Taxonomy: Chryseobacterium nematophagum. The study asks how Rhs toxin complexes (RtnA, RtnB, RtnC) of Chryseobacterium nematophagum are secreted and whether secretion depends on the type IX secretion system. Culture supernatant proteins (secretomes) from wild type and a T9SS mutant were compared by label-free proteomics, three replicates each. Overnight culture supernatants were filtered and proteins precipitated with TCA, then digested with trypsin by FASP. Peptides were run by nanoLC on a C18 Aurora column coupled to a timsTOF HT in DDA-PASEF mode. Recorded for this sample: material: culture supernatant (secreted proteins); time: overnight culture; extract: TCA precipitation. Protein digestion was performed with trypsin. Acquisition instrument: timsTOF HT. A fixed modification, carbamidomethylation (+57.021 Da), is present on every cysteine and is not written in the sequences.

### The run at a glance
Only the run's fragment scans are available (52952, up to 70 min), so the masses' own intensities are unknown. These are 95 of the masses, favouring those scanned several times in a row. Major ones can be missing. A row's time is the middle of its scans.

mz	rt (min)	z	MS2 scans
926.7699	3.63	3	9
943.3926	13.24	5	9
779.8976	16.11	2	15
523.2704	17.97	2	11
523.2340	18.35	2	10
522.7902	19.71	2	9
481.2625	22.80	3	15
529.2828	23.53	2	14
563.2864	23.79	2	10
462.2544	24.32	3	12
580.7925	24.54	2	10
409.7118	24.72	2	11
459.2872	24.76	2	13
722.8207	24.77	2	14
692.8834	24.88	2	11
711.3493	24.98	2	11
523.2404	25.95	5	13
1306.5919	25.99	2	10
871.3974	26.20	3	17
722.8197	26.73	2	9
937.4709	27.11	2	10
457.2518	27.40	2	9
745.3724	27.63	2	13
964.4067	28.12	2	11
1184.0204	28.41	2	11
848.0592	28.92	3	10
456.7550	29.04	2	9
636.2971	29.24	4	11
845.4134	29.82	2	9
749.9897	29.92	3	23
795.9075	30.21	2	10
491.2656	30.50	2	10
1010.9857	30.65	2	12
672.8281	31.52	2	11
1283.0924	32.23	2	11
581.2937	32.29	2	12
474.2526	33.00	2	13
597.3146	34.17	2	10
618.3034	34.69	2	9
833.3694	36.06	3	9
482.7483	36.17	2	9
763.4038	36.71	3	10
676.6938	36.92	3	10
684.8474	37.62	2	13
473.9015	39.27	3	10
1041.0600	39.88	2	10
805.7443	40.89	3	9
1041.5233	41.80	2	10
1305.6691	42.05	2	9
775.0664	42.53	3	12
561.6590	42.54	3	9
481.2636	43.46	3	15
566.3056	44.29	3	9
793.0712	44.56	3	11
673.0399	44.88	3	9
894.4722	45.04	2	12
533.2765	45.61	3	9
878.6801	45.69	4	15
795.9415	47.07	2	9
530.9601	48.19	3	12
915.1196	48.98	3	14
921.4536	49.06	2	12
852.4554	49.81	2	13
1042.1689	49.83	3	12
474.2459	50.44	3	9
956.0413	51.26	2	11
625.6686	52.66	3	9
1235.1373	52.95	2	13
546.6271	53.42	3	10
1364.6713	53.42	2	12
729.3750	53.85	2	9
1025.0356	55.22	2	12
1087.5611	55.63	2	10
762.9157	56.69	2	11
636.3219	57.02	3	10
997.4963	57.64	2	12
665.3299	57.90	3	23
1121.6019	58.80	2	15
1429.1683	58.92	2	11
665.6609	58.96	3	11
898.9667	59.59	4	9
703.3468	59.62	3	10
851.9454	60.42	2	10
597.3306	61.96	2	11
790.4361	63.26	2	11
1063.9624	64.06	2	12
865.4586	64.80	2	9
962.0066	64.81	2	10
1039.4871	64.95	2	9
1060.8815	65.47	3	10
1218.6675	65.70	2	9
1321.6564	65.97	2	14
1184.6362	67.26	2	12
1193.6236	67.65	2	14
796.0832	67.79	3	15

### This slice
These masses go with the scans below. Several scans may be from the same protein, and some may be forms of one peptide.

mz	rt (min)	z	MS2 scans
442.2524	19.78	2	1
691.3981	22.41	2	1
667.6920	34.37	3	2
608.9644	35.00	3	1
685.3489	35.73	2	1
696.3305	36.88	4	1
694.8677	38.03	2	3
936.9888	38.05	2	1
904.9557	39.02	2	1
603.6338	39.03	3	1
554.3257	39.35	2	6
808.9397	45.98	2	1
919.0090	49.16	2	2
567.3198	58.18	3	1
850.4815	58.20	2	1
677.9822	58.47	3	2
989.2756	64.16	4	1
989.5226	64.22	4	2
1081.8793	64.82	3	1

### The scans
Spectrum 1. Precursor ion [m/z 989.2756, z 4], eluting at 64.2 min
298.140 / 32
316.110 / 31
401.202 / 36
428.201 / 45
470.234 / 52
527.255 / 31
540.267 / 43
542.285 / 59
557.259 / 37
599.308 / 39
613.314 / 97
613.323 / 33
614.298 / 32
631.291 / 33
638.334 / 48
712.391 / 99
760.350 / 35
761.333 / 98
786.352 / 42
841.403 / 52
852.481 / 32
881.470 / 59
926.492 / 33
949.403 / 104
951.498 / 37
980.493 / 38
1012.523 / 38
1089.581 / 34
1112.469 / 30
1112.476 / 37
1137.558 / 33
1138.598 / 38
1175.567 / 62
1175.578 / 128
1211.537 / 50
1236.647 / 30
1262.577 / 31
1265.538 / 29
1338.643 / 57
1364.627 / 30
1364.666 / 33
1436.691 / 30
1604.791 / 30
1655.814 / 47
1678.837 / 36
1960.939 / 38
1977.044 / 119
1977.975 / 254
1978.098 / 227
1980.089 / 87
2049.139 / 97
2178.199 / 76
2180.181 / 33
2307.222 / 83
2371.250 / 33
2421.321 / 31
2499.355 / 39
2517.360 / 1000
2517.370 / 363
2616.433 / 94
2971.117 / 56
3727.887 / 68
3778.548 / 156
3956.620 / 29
Best candidate: LLPLSDNQMYYVPLEEAPYQTFANELGKDIIIKK (prob. 0.90)
Source protein: beta-N-acetylhexosaminidase (D1632_04390, A0A3M7LEE3)
Peaks accounted for: 298.140 is internal EAP, 540.267 is internal PLEEA, 881.470 is b8+, 1012.523 is b9+, 1089.581 is y19++, 1175.578 is b10+, 1338.643 is b11+, 1604.791 is b28-NH3++, 1978.098 is y17+, 2049.139 is y18+, 2178.199 is y19+, 2307.222 is y20+, 2499.355 is y22-H2O+, 2517.360 is y22+, 2616.433 is y23+, 3727.887 is y32+

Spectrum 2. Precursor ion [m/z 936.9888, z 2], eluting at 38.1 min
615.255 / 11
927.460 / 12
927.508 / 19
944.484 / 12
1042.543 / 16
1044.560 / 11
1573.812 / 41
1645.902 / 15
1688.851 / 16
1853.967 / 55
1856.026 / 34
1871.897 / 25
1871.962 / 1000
Best candidate: ALDEGEITPSRLEESVK (prob. 0.90)
Source protein: beta-N-acetylhexosaminidase (D1632_04390, A0A3M7LEE3)
Peaks accounted for: 615.255 is b6+, 1044.560 is y9+, 1573.812 is y14+, 1688.851 is y15+

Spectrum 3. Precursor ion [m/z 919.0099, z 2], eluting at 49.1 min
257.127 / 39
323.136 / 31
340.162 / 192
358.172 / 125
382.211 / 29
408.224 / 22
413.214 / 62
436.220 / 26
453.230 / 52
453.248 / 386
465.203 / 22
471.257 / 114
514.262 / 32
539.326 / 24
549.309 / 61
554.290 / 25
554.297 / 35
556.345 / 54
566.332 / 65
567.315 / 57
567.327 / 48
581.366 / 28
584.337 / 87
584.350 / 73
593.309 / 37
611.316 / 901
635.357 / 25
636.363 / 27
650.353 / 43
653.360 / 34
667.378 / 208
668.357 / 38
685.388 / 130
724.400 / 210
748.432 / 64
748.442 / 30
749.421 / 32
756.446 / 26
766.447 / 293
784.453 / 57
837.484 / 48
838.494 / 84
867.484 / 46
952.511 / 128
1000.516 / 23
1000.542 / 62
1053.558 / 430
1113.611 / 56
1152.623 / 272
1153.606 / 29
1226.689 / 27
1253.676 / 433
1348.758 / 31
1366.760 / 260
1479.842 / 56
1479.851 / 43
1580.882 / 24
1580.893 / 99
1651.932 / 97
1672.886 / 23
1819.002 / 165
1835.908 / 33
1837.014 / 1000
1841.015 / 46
Best candidate: NAATILTVTDIIPTHEK (prob. 0.99)
Source protein: Uridine phosphorylase (deoD, A0A3M7LCE0)
Peaks accounted for: 257.127 is b3+, 340.162 is b4-H2O+, 358.172 is b4+, 413.214 is y3+, 453.248 is b5-H2O+, 471.257 is b5+, 514.262 is y4+, 556.345 is a6+, 566.332 is b6-H2O+, 567.315 is b6-NH3+, 584.337 is b6+, 593.309 is y5-H2O+, 611.316 is y5+, 667.378 is b7-H2O+, 668.357 is b7-NH3+, 685.388 is b7+, 724.400 is y6+, 766.447 is b8-H2O+, 784.453 is b8+, 837.484 is y7+, 952.511 is y8+, 1053.558 is y9+, 1113.611 is b11+, 1152.623 is y10+, 1253.676 is y11+, 1348.758 is y12-H2O+, 1366.760 is y12+, 1479.842 is y13+, 1580.893 is y14+, 1651.932 is y15+, 1672.886 is b16-H2O+, 1837.014 is precursor+

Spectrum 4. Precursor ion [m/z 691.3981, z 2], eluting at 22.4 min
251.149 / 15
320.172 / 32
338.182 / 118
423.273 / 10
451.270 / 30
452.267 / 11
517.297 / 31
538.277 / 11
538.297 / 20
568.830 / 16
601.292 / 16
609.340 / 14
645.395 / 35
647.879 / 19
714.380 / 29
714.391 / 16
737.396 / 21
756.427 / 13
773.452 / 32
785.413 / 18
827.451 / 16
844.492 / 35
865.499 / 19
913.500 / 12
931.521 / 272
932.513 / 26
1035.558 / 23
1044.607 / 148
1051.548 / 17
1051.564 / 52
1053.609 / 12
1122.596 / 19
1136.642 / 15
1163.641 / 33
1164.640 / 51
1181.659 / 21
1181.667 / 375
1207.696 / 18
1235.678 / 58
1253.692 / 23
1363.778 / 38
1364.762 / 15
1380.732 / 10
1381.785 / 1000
Best candidate: SIHISAQKGEIAK (prob. 0.99)
Source protein: Uridine phosphorylase (deoD, A0A3M7LCE0)
Peaks accounted for: 251.149 is internal IH, 320.172 is b3-H2O+, 338.182 is b3+, 423.273 is a4+, 451.270 is b4+, 517.297 is y5+, 538.297 is b5+, 609.340 is b6+, 645.395 is y6+, 647.879 is y12++, 737.396 is b7+, 756.427 is y7-NH3+, 773.452 is y7+, 844.492 is y8+, 865.499 is b8+, 931.521 is y9+, 1044.607 is y10+, 1051.548 is b10+, 1136.642 is a11+, 1164.640 is b11+, 1181.667 is y11+, 1235.678 is b12+, 1381.785 is precursor+

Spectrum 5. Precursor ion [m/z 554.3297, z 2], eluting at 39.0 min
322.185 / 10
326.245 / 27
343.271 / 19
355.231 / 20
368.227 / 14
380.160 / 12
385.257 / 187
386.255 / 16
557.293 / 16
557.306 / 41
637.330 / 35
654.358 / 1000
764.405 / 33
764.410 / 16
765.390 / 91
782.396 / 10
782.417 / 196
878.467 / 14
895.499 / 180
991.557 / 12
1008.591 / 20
Best candidate: VLLQPGDPLR (prob. 0.99)
Source protein: Uridine phosphorylase (deoD, A0A3M7LCE0)
Peaks accounted for: 326.245 is b3+, 368.227 is y3-NH3+, 385.257 is y3+, 557.306 is y5+, 637.330 is y6-NH3+, 654.358 is y6+, 764.405 is y7-H2O+, 765.390 is y7-NH3+, 782.417 is y7+, 878.467 is y8-NH3+, 895.499 is y8+, 991.557 is y9-NH3+, 1008.591 is y9+

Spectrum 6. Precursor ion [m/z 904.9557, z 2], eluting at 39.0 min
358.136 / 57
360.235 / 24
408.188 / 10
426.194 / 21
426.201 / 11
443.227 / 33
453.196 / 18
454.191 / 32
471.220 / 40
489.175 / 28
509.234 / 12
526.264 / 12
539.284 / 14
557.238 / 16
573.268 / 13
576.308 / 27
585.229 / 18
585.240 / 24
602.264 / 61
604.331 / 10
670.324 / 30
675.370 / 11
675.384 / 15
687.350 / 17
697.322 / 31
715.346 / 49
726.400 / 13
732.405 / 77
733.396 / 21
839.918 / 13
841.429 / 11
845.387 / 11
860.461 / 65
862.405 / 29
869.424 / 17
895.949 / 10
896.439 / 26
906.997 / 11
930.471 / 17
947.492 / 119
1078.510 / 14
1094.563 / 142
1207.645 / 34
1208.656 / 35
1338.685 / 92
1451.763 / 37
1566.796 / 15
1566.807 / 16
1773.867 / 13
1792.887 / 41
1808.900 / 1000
Best candidate: AGNDIMLFSQGVSEGKR (prob. 0.99)
Source protein: beta-N-acetylhexosaminidase (D1632_04390, A0A3M7LEE3)
Peaks accounted for: 358.136 is b4+, 360.235 is y3+, 443.227 is a5+, 454.191 is b5-NH3+, 471.220 is b5+, 576.308 is y5+, 585.229 is b6-NH3+, 602.264 is b6+, 604.331 is y11++, 675.384 is y6+, 687.350 is a7+, 697.322 is b7-H2O+, 715.346 is b7+, 726.400 is y13++, 732.405 is y7+, 845.387 is b8-NH3+, 860.461 is y8+, 862.405 is b8+, 869.424 is y16++, 895.949 is precursor-H2O++, 896.439 is precursor-NH3++, 930.471 is y9-NH3+, 947.492 is y9+, 1094.563 is y10+, 1207.645 is y11+, 1208.656 is y11+ isotope, 1338.685 is y12+, 1451.763 is y13+, 1566.796 is y14+, 1808.900 is precursor+

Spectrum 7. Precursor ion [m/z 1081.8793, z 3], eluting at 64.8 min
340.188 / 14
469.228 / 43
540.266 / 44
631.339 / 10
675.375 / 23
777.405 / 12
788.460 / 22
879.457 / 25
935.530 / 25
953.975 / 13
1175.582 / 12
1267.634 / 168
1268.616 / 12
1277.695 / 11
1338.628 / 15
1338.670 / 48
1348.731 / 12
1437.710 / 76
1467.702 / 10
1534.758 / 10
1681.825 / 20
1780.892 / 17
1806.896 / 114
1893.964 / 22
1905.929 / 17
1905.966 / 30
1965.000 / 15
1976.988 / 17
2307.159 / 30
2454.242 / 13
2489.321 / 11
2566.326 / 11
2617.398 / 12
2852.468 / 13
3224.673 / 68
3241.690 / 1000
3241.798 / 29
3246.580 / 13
Against scan 1, this peptide measures about 710.46 Da lighter. Recurring here: scan 1's b10+ and b11+. Shifted by that mass: scan 1's y17+ to 1267.634 (y11+ here), y18+ to 1338.670 (y12+ here), y22+ to 1806.896 (y16+ here), y23+ to 1905.966 (y17+ here).
Best candidate: LLPLSDNQMYYVPLEEAPYQTFANELGK (prob. 0.90)
Source protein: beta-N-acetylhexosaminidase (D1632_04390, A0A3M7LEE3)
Peaks accounted for: 340.188 is internal PLE, 469.228 is internal PLEE, 540.266 is internal PLEEA, 631.339 is y6+, 879.457 is y8+, 1175.582 is b10+, 1267.634 is y11+, 1338.628 is b11+, 1338.670 is y12+, 1437.710 is b12+, 1467.702 is y13+, 1534.758 is b13+, 1806.896 is y16+, 1905.929 is b16+, 1905.966 is y17+, 1976.988 is b17+

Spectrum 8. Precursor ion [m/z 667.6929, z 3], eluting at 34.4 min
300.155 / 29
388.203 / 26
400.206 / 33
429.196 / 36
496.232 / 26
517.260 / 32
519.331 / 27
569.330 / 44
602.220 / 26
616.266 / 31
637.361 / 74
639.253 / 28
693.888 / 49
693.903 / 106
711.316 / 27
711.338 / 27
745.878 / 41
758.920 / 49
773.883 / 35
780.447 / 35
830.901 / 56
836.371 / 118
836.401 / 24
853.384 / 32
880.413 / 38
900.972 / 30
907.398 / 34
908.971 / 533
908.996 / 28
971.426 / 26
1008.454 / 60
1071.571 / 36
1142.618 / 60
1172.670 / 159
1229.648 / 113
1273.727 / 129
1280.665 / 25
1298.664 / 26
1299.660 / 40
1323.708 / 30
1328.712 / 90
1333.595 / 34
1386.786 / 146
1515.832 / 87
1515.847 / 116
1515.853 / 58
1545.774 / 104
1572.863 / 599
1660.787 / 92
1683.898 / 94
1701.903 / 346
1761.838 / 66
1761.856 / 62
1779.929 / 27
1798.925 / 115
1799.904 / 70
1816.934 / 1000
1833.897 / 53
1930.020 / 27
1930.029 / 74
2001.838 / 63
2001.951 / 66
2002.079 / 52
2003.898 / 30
Against scan 2, this peptide measures about 128.09 Da heavier. Shifted by that mass: that scan's y9+ to 1172.670 (y10+ here), y14+ to 1701.903 (y15+ here), y15+ to 1816.934 (y16+ here).
Best candidate: ALDEGEITPSRLEESVKK (prob. 0.90)
Source protein: beta-N-acetylhexosaminidase (D1632_04390, A0A3M7LEE3)
Peaks accounted for: 300.155 is b3+, 429.196 is b4+, 637.361 is y11++, 693.903 is y12++, 908.971 is y16++, 1172.670 is y10+, 1273.727 is y11+, 1386.786 is y12+, 1515.832 is y13+, 1572.863 is y14+, 1683.898 is y15-H2O+, 1701.903 is y15+, 1798.925 is y16-H2O+, 1799.904 is y16-NH3+, 1816.934 is y16+, 1930.020 is y17+

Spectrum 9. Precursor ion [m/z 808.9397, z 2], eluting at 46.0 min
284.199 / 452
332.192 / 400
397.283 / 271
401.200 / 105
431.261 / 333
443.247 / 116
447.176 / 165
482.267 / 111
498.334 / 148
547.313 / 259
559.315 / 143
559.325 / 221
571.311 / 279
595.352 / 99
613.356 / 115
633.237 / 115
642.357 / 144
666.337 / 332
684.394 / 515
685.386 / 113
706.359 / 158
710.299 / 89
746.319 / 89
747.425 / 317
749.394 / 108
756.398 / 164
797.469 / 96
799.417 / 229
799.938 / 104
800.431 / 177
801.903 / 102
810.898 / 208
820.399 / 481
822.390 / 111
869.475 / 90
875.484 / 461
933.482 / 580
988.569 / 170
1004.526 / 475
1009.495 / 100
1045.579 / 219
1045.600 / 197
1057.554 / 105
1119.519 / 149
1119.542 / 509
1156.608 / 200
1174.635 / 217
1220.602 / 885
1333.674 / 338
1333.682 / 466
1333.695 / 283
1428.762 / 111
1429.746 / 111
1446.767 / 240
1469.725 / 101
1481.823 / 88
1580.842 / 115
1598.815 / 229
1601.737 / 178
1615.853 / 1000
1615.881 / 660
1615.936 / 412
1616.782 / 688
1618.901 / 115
Best candidate: GLIITDALNM(+15.99)GAVANK (prob. 0.99)
Source protein: beta-N-acetylhexosaminidase (D1632_04390, A0A3M7LEE3)
Peaks accounted for: 284.199 is b3+, 332.192 is y3+, 397.283 is b4+, 431.261 is y4+, 498.334 is b5+, 559.315 is y6+, 595.352 is b6-H2O+, 613.356 is b6+, 642.357 is y7-CH4SO+, 684.394 is b7+, 706.359 is y7+, 756.398 is y8-CH4SO+, 797.469 is b8+, 799.938 is precursor-H2O++, 800.431 is precursor-NH3++, 820.399 is y8+, 933.482 is y9+, 1004.526 is y10+, 1119.542 is y11+, 1220.602 is y12+, 1333.682 is y13+, 1428.762 is y14-H2O+, 1429.746 is y14-NH3+, 1446.767 is y14+

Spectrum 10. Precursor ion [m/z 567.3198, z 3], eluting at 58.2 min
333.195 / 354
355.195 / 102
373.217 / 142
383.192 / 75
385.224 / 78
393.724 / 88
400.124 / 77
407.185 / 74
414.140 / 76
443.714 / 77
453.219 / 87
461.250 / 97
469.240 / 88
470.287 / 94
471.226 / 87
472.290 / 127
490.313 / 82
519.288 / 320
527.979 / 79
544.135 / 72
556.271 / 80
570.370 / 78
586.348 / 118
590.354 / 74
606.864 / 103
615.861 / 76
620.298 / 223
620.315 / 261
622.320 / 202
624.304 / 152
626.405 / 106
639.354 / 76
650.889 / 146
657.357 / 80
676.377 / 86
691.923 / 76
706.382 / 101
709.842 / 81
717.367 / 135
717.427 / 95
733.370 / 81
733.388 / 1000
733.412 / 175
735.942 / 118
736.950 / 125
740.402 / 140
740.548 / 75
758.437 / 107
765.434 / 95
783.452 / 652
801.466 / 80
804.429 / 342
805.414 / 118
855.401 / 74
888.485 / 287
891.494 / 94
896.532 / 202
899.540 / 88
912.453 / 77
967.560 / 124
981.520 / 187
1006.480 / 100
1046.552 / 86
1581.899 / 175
Best candidate: ALKPMIELALESAWK (prob. 0.90)
Source protein: Uridine phosphorylase (deoD, A0A3M7LCE0)
Peaks accounted for: 333.195 is y2+, 471.226 is internal PMIE, 620.298 is y5+, 733.388 is y6+, 765.434 is b7-H2O+, 783.452 is b7+, 804.429 is y7+, 896.532 is b8+, 967.560 is b9+, 1046.552 is y9+

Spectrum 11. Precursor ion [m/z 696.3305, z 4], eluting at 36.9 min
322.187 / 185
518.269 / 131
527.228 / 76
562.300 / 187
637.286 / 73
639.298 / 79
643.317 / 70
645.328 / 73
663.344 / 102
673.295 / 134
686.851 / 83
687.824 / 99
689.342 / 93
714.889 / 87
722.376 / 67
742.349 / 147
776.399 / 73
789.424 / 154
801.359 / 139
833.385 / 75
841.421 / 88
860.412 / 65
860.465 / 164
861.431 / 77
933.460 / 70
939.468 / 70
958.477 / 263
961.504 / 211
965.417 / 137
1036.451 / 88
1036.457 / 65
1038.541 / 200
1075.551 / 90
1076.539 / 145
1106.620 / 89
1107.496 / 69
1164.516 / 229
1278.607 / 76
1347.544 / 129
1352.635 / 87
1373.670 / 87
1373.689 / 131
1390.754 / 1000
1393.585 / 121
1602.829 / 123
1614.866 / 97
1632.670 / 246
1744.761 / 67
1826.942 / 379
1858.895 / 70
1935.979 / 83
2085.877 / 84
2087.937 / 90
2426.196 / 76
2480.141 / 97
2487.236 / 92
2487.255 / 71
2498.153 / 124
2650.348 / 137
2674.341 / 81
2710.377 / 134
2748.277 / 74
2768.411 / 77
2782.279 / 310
Best candidate: HFPGHGDTDTDSHLDLPVVSHDLDR (prob. 0.60)
Source protein: beta-N-acetylhexosaminidase (D1632_04390, A0A3M7LEE3), if the peptide is right
Peaks accounted for: 742.349 is y6+, 833.385 is y23+++, 841.421 is y7+, 1602.829 is y14+, 1632.670 is b15+, 2480.141 is y23-H2O+, 2498.153 is y23+, 2782.279 is precursor+

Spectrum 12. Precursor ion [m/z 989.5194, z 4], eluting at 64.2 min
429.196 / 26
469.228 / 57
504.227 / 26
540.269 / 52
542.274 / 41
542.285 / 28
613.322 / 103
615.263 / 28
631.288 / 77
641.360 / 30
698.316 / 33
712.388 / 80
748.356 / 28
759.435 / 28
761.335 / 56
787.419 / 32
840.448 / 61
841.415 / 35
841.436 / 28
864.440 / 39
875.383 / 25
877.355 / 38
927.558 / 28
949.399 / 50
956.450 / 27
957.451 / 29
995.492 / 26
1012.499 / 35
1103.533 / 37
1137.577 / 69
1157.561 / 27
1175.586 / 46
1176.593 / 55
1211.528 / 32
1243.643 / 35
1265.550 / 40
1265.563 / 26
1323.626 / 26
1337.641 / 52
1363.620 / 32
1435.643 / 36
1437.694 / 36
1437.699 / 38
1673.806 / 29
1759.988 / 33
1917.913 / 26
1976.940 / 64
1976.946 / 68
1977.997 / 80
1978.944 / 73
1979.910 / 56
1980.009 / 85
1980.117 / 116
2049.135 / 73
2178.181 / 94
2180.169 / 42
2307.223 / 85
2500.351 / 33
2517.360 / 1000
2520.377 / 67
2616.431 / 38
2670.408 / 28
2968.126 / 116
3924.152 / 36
Best candidate: LLPLSDNQMYYVPLEEAPYQTFANELGKDIIIKK with an M+1 precursor (prob. 0.60)
Source protein: beta-N-acetylhexosaminidase (D1632_04390, A0A3M7LEE3), if the peptide is right
Peaks accounted for: 469.228 is internal PLEE, 540.269 is internal PLEEA, 864.440 is b8-NH3+, 995.492 is b9-NH3+, 1157.561 is b10-H2O+, 1175.586 is b10+, 1176.593 is b10+ isotope, 1437.699 is b12+, 2049.135 is y18+, 2178.181 is y19+, 2307.223 is y20+, 2500.351 is y22-NH3+, 2517.360 is y22+, 2616.431 is y23+

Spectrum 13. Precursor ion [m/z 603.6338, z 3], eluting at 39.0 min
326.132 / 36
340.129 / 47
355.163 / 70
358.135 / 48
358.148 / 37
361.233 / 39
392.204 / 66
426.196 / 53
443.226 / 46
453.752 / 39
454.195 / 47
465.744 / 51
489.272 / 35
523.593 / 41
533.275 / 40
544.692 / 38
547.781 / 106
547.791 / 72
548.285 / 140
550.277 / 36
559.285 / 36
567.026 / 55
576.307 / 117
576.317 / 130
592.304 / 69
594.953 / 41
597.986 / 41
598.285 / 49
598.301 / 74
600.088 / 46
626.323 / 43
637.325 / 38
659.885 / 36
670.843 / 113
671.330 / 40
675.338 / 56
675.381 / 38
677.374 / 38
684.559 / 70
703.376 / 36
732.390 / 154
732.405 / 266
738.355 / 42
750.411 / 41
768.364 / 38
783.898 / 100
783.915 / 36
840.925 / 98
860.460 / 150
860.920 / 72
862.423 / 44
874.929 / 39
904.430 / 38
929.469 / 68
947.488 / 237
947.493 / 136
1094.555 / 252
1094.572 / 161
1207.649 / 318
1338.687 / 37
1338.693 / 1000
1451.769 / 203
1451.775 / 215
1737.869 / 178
Same neutral mass as scan 6, at another charge and at about the same time. Shared peaks include scan 6's y6+, y7+, y8+, y9+, y10+, y11+, y12+ and y13+.
Best candidate: AGNDIMLFSQGVSEGKR (prob. 0.90)
Source protein: beta-N-acetylhexosaminidase (D1632_04390, A0A3M7LEE3)
Peaks accounted for: 340.129 is b4-H2O+, 358.135 is b4+, 392.204 is internal MLF, 454.195 is b5-NH3+, 465.744 is y9-NH3++, 489.272 is y4+, 547.781 is y10++, 548.285 is y10++ isotope, 559.285 is y5-NH3+, 576.307 is y5+, 675.381 is y6+, 732.405 is y7+, 783.898 is y14++, 840.925 is y15++, 860.460 is y8+, 860.920 is y16-NH3++, 862.423 is b8+, 929.469 is y9-H2O+, 947.493 is y9+, 1094.555 is y10+, 1207.649 is y11+, 1338.687 is y12+, 1451.769 is y13+, 1737.869 is y16+

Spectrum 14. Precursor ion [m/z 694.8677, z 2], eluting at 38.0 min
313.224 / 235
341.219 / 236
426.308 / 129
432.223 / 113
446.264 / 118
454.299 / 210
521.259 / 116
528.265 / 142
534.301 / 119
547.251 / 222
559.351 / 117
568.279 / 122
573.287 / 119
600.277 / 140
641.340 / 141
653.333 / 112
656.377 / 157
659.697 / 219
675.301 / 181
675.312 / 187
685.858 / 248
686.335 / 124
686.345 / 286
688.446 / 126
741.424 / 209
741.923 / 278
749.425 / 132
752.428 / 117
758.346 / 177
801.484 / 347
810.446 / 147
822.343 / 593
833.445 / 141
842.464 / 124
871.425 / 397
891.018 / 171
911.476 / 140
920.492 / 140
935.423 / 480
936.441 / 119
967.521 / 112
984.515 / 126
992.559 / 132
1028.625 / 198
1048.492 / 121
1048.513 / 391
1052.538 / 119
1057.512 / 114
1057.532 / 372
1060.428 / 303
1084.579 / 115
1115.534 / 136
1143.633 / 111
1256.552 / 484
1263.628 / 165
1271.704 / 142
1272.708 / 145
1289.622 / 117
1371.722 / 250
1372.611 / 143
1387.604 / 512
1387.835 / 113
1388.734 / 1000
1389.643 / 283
Best candidate: IGGLILM(+15.99)QDDAAR (prob. 0.99)
Source protein: beta-N-acetylhexosaminidase (D1632_04390, A0A3M7LEE3)
Peaks accounted for: 313.224 is a4+, 341.219 is b4+, 426.308 is a5+, 432.223 is y4+, 454.299 is b5+, 547.251 is y5+, 675.301 is y6+, 685.858 is precursor-H2O++, 686.345 is precursor-NH3++, 758.346 is y7-CH4SO+, 822.343 is y7+, 842.464 is b8+, 871.425 is y8-CH4SO+, 935.423 is y8+, 984.515 is y9-CH4SO+, 1048.513 is y9+
Apparently also in the isolation window: NADGIKPIQDNINKIDAIK [z=3] - 446.264 is y4+, 801.484 is y7+, 1052.538 is b10+, 1143.633 is y10+, 1271.704 is y11+

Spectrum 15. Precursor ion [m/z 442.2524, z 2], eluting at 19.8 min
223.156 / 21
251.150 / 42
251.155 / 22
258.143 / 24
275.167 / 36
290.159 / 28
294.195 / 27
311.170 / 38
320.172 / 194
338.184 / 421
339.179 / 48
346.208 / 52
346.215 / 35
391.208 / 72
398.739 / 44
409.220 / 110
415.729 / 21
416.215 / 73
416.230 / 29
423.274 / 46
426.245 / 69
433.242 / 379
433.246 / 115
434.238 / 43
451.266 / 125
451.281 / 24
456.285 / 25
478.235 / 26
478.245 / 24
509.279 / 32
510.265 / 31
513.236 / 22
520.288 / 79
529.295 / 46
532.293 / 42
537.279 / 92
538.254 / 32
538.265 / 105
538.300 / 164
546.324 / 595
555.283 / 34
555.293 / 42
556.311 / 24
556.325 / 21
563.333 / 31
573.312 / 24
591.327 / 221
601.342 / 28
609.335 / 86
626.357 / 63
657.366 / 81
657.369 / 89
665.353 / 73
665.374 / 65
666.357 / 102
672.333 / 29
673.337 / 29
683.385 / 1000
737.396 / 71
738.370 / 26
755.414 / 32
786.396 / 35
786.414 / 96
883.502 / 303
Compared with scan 4, the neutral mass is about 498.29 Da lighter. The peaks in common include that scan's b3+, b4+, b5+, b6+ and b7+. Shifted by that mass, divided by the ion's charge: scan 4's y8+ to 346.208 (y3+ here), y10+ to 546.324 (y5+ here), y11+ to 683.385 (y6+ here), y12++ to 398.739 (y7++ here).
Best candidate: SIHISAQK (prob. 0.99)
Source protein: Uridine phosphorylase (deoD, A0A3M7LCE0)
Peaks accounted for: 223.156 is internal IH-CO, 251.150 is internal IH, 258.143 is y2-NH3+, 320.172 is b3-H2O+, 338.184 is b3+, 346.208 is y3+, 398.739 is y7++, 409.220 is internal HISA, 416.215 is y4-NH3+, 423.274 is a4+, 433.242 is y4+, 433.246 is precursor-H2O++, 451.266 is b4+, 520.288 is b5-H2O+, 529.295 is y5-NH3+, 538.300 is b5+, 546.324 is y5+, 591.327 is b6-H2O+, 609.335 is b6+, 665.374 is y6-H2O+, 666.357 is y6-NH3+, 683.385 is y6+, 737.396 is b7+, 883.502 is precursor+

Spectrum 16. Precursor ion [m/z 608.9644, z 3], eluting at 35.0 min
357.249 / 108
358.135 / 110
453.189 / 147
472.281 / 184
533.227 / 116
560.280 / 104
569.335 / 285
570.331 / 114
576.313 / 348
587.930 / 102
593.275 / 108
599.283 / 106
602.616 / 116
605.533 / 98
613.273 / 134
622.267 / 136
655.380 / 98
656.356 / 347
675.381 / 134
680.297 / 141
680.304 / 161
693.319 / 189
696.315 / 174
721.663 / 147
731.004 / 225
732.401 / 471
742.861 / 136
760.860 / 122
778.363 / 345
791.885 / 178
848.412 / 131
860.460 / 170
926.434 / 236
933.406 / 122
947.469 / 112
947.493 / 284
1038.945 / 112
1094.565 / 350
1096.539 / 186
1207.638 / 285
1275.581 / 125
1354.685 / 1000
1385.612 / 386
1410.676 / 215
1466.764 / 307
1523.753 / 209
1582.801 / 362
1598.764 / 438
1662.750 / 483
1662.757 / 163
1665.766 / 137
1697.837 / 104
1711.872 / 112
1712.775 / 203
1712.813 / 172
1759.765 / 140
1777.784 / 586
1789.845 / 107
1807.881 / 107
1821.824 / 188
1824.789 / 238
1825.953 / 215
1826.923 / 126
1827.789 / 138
Relative to scan 6, the neutral mass is about 15.97 Da heavier. The peaks in common include scan 6's b4+, y5+, y6+, y7+, y8+, y9+, y10+ and y11+. Shifted by that mass: that scan's y12+ to 1354.685, y14+ to 1582.801.
Best candidate: AGNDIM(+15.99)LFSQGVSEGKR (prob. 0.90)
Source protein: beta-N-acetylhexosaminidase (D1632_04390, A0A3M7LEE3)
Peaks accounted for: 358.135 is b4+, 576.313 is y5+, 675.381 is y6+, 732.401 is y7+, 860.460 is y8+, 947.493 is y9+, 1094.565 is y10+, 1207.638 is y11+, 1354.685 is y12+, 1582.801 is y14+

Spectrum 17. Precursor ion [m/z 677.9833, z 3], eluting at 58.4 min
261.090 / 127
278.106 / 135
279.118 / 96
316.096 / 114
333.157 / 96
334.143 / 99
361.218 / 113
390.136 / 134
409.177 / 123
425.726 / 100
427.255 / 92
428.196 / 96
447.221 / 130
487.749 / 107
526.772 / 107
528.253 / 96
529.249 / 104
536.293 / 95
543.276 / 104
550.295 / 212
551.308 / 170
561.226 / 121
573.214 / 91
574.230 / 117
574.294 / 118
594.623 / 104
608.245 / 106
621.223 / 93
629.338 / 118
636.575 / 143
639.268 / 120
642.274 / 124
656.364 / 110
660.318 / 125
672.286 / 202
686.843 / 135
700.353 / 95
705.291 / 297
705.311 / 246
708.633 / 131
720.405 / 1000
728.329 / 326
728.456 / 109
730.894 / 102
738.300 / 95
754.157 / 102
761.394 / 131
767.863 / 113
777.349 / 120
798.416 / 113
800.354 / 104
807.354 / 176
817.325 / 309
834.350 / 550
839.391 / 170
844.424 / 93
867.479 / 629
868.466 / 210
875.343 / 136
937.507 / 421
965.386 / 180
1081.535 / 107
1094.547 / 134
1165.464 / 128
Best candidate: YNCPAVEMEAFGLFANAK (prob. 0.90)
Source protein: Uridine phosphorylase (deoD, A0A3M7LCE0)
Peaks accounted for: 261.090 is b2-NH3+, 333.157 is internal FAN, 390.136 is internal EME, 425.726 is y8-NH3++, 428.196 is internal CPAV, 528.253 is internal PAVEM, 550.295 is y5+, 705.311 is b6+, 720.405 is y7+, 817.325 is b7-NH3+, 834.350 is b7+, 867.479 is y8+, 965.386 is b8+, 1165.464 is b10+

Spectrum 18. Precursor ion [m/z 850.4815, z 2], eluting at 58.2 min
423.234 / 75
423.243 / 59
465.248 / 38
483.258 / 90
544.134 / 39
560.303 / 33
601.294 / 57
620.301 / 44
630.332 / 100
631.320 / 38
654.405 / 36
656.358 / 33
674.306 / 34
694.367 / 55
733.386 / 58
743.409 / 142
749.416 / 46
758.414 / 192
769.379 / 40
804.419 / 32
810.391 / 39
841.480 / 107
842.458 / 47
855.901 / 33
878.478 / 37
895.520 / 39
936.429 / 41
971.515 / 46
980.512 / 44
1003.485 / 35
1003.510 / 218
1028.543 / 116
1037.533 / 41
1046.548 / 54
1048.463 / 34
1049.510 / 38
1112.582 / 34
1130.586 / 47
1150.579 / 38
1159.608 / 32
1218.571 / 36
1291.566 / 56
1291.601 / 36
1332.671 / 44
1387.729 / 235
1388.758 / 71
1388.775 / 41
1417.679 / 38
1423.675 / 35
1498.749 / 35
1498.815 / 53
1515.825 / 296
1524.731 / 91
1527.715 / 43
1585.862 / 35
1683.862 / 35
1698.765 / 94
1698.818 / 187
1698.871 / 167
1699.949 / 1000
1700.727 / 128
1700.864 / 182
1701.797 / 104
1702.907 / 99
The same neutral mass as scan 10, in a different charge state and at about the same time. Shared peaks include that scan's y5+, y6+, y7+ and y9+.
Best candidate: ALKPMIELALESAWK (prob. 0.90)
Source protein: Uridine phosphorylase (deoD, A0A3M7LCE0)
Peaks accounted for: 620.301 is y5+, 654.405 is b6+, 694.367 is y12++, 733.386 is y6+, 749.416 is y13-H2O++, 758.414 is y13++, 804.419 is y7+, 1028.543 is y9-H2O+, 1046.548 is y9+, 1387.729 is y12+, 1515.825 is y13+, 1699.949 is precursor+

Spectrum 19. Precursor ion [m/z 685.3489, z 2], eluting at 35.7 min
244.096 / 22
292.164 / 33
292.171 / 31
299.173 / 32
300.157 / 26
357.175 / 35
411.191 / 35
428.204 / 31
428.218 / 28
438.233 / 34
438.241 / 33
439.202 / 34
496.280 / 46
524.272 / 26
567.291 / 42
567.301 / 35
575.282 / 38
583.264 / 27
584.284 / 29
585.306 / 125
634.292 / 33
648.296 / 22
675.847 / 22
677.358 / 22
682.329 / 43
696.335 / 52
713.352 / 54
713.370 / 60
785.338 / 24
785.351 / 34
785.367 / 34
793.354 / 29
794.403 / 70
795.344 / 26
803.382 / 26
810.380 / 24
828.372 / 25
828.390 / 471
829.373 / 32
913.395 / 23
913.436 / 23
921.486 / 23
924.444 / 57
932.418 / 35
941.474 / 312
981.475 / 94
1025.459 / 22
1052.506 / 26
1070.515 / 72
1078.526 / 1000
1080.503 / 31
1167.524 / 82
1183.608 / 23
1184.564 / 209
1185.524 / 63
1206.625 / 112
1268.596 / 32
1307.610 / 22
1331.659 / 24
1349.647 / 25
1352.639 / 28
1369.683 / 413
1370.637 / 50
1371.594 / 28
Best candidate: YKPGELDAMAFK (prob. 0.99)
Source protein: beta-N-acetylhexosaminidase (D1632_04390, A0A3M7LEE3)
Peaks accounted for: 292.164 is b2+, 300.157 is internal GEL, 567.301 is y5+, 575.282 is b5+, 682.329 is y6+, 785.367 is b7-H2O+, 803.382 is b7+, 924.444 is y8+, 981.475 is y9+, 1078.526 is y10+, 1206.625 is y11+, 1369.683 is precursor+
Apparently also in the isolation window: ALNEINQFYQK [z=2] - 299.173 is b3+, 428.218 is b4+, 438.233 is y3+, 585.306 is y4+

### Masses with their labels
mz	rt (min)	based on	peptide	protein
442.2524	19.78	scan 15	SIHISAQK	deoD
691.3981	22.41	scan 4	SIHISAQKGEIAK	deoD
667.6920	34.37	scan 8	ALDEGEITPSRLEESVKK	beta-N-acetylhexosaminidase (A0A3M7LEE3)
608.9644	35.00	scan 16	AGNDIM(+15.99)LFSQGVSEGKR	beta-N-acetylhexosaminidase (A0A3M7LEE3)
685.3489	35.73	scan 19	YKPGELDAMAFK	beta-N-acetylhexosaminidase (A0A3M7LEE3)
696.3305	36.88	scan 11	HFPGHGDTDTDSHLDLPVVSHDLDR (uncertain)	beta-N-acetylhexosaminidase (A0A3M7LEE3), if the peptide is right
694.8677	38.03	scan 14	IGGLILM(+15.99)QDDAAR	beta-N-acetylhexosaminidase (A0A3M7LEE3)
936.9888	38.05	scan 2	ALDEGEITPSRLEESVK	beta-N-acetylhexosaminidase (A0A3M7LEE3)
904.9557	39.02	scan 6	AGNDIMLFSQGVSEGKR	beta-N-acetylhexosaminidase (A0A3M7LEE3)
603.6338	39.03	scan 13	AGNDIMLFSQGVSEGKR	beta-N-acetylhexosaminidase (A0A3M7LEE3)
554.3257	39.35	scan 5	VLLQPGDPLR	deoD
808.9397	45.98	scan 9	GLIITDALNM(+15.99)GAVANK	beta-N-acetylhexosaminidase (A0A3M7LEE3)
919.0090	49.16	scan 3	NAATILTVTDIIPTHEK	deoD
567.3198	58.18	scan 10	ALKPMIELALESAWK	deoD
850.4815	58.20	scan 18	ALKPMIELALESAWK	deoD
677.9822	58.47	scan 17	YNCPAVEMEAFGLFANAK	deoD
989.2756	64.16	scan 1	LLPLSDNQMYYVPLEEAPYQTFANELGKDIIIKK	beta-N-acetylhexosaminidase (A0A3M7LEE3)
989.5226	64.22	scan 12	LLPLSDNQMYYVPLEEAPYQTFANELGKDIIIKK with an M+1 precursor (uncertain)	beta-N-acetylhexosaminidase (A0A3M7LEE3), if the peptide is right
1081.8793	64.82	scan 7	LLPLSDNQMYYVPLEEAPYQTFANELGK	beta-N-acetylhexosaminidase (A0A3M7LEE3)

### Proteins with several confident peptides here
- Scans 1, 2, 6, 7, 8, 9, 13, 14, 16 and 19: 8 peptides of beta-N-acetylhexosaminidase (D1632_04390, A0A3M7LEE3). These scans cover residues 82-94, 295-339, 344-361 and 412-445 of its 578 residues. Scans 11 and 12 may belong here too.
- Scans 3, 4, 5, 10, 15, 17 and 18: 6 peptides of Uridine phosphorylase (deoD, A0A3M7LCE0). These scans cover residues 2-24, 173-190, 195-211 and 220-234 of its 236 residues.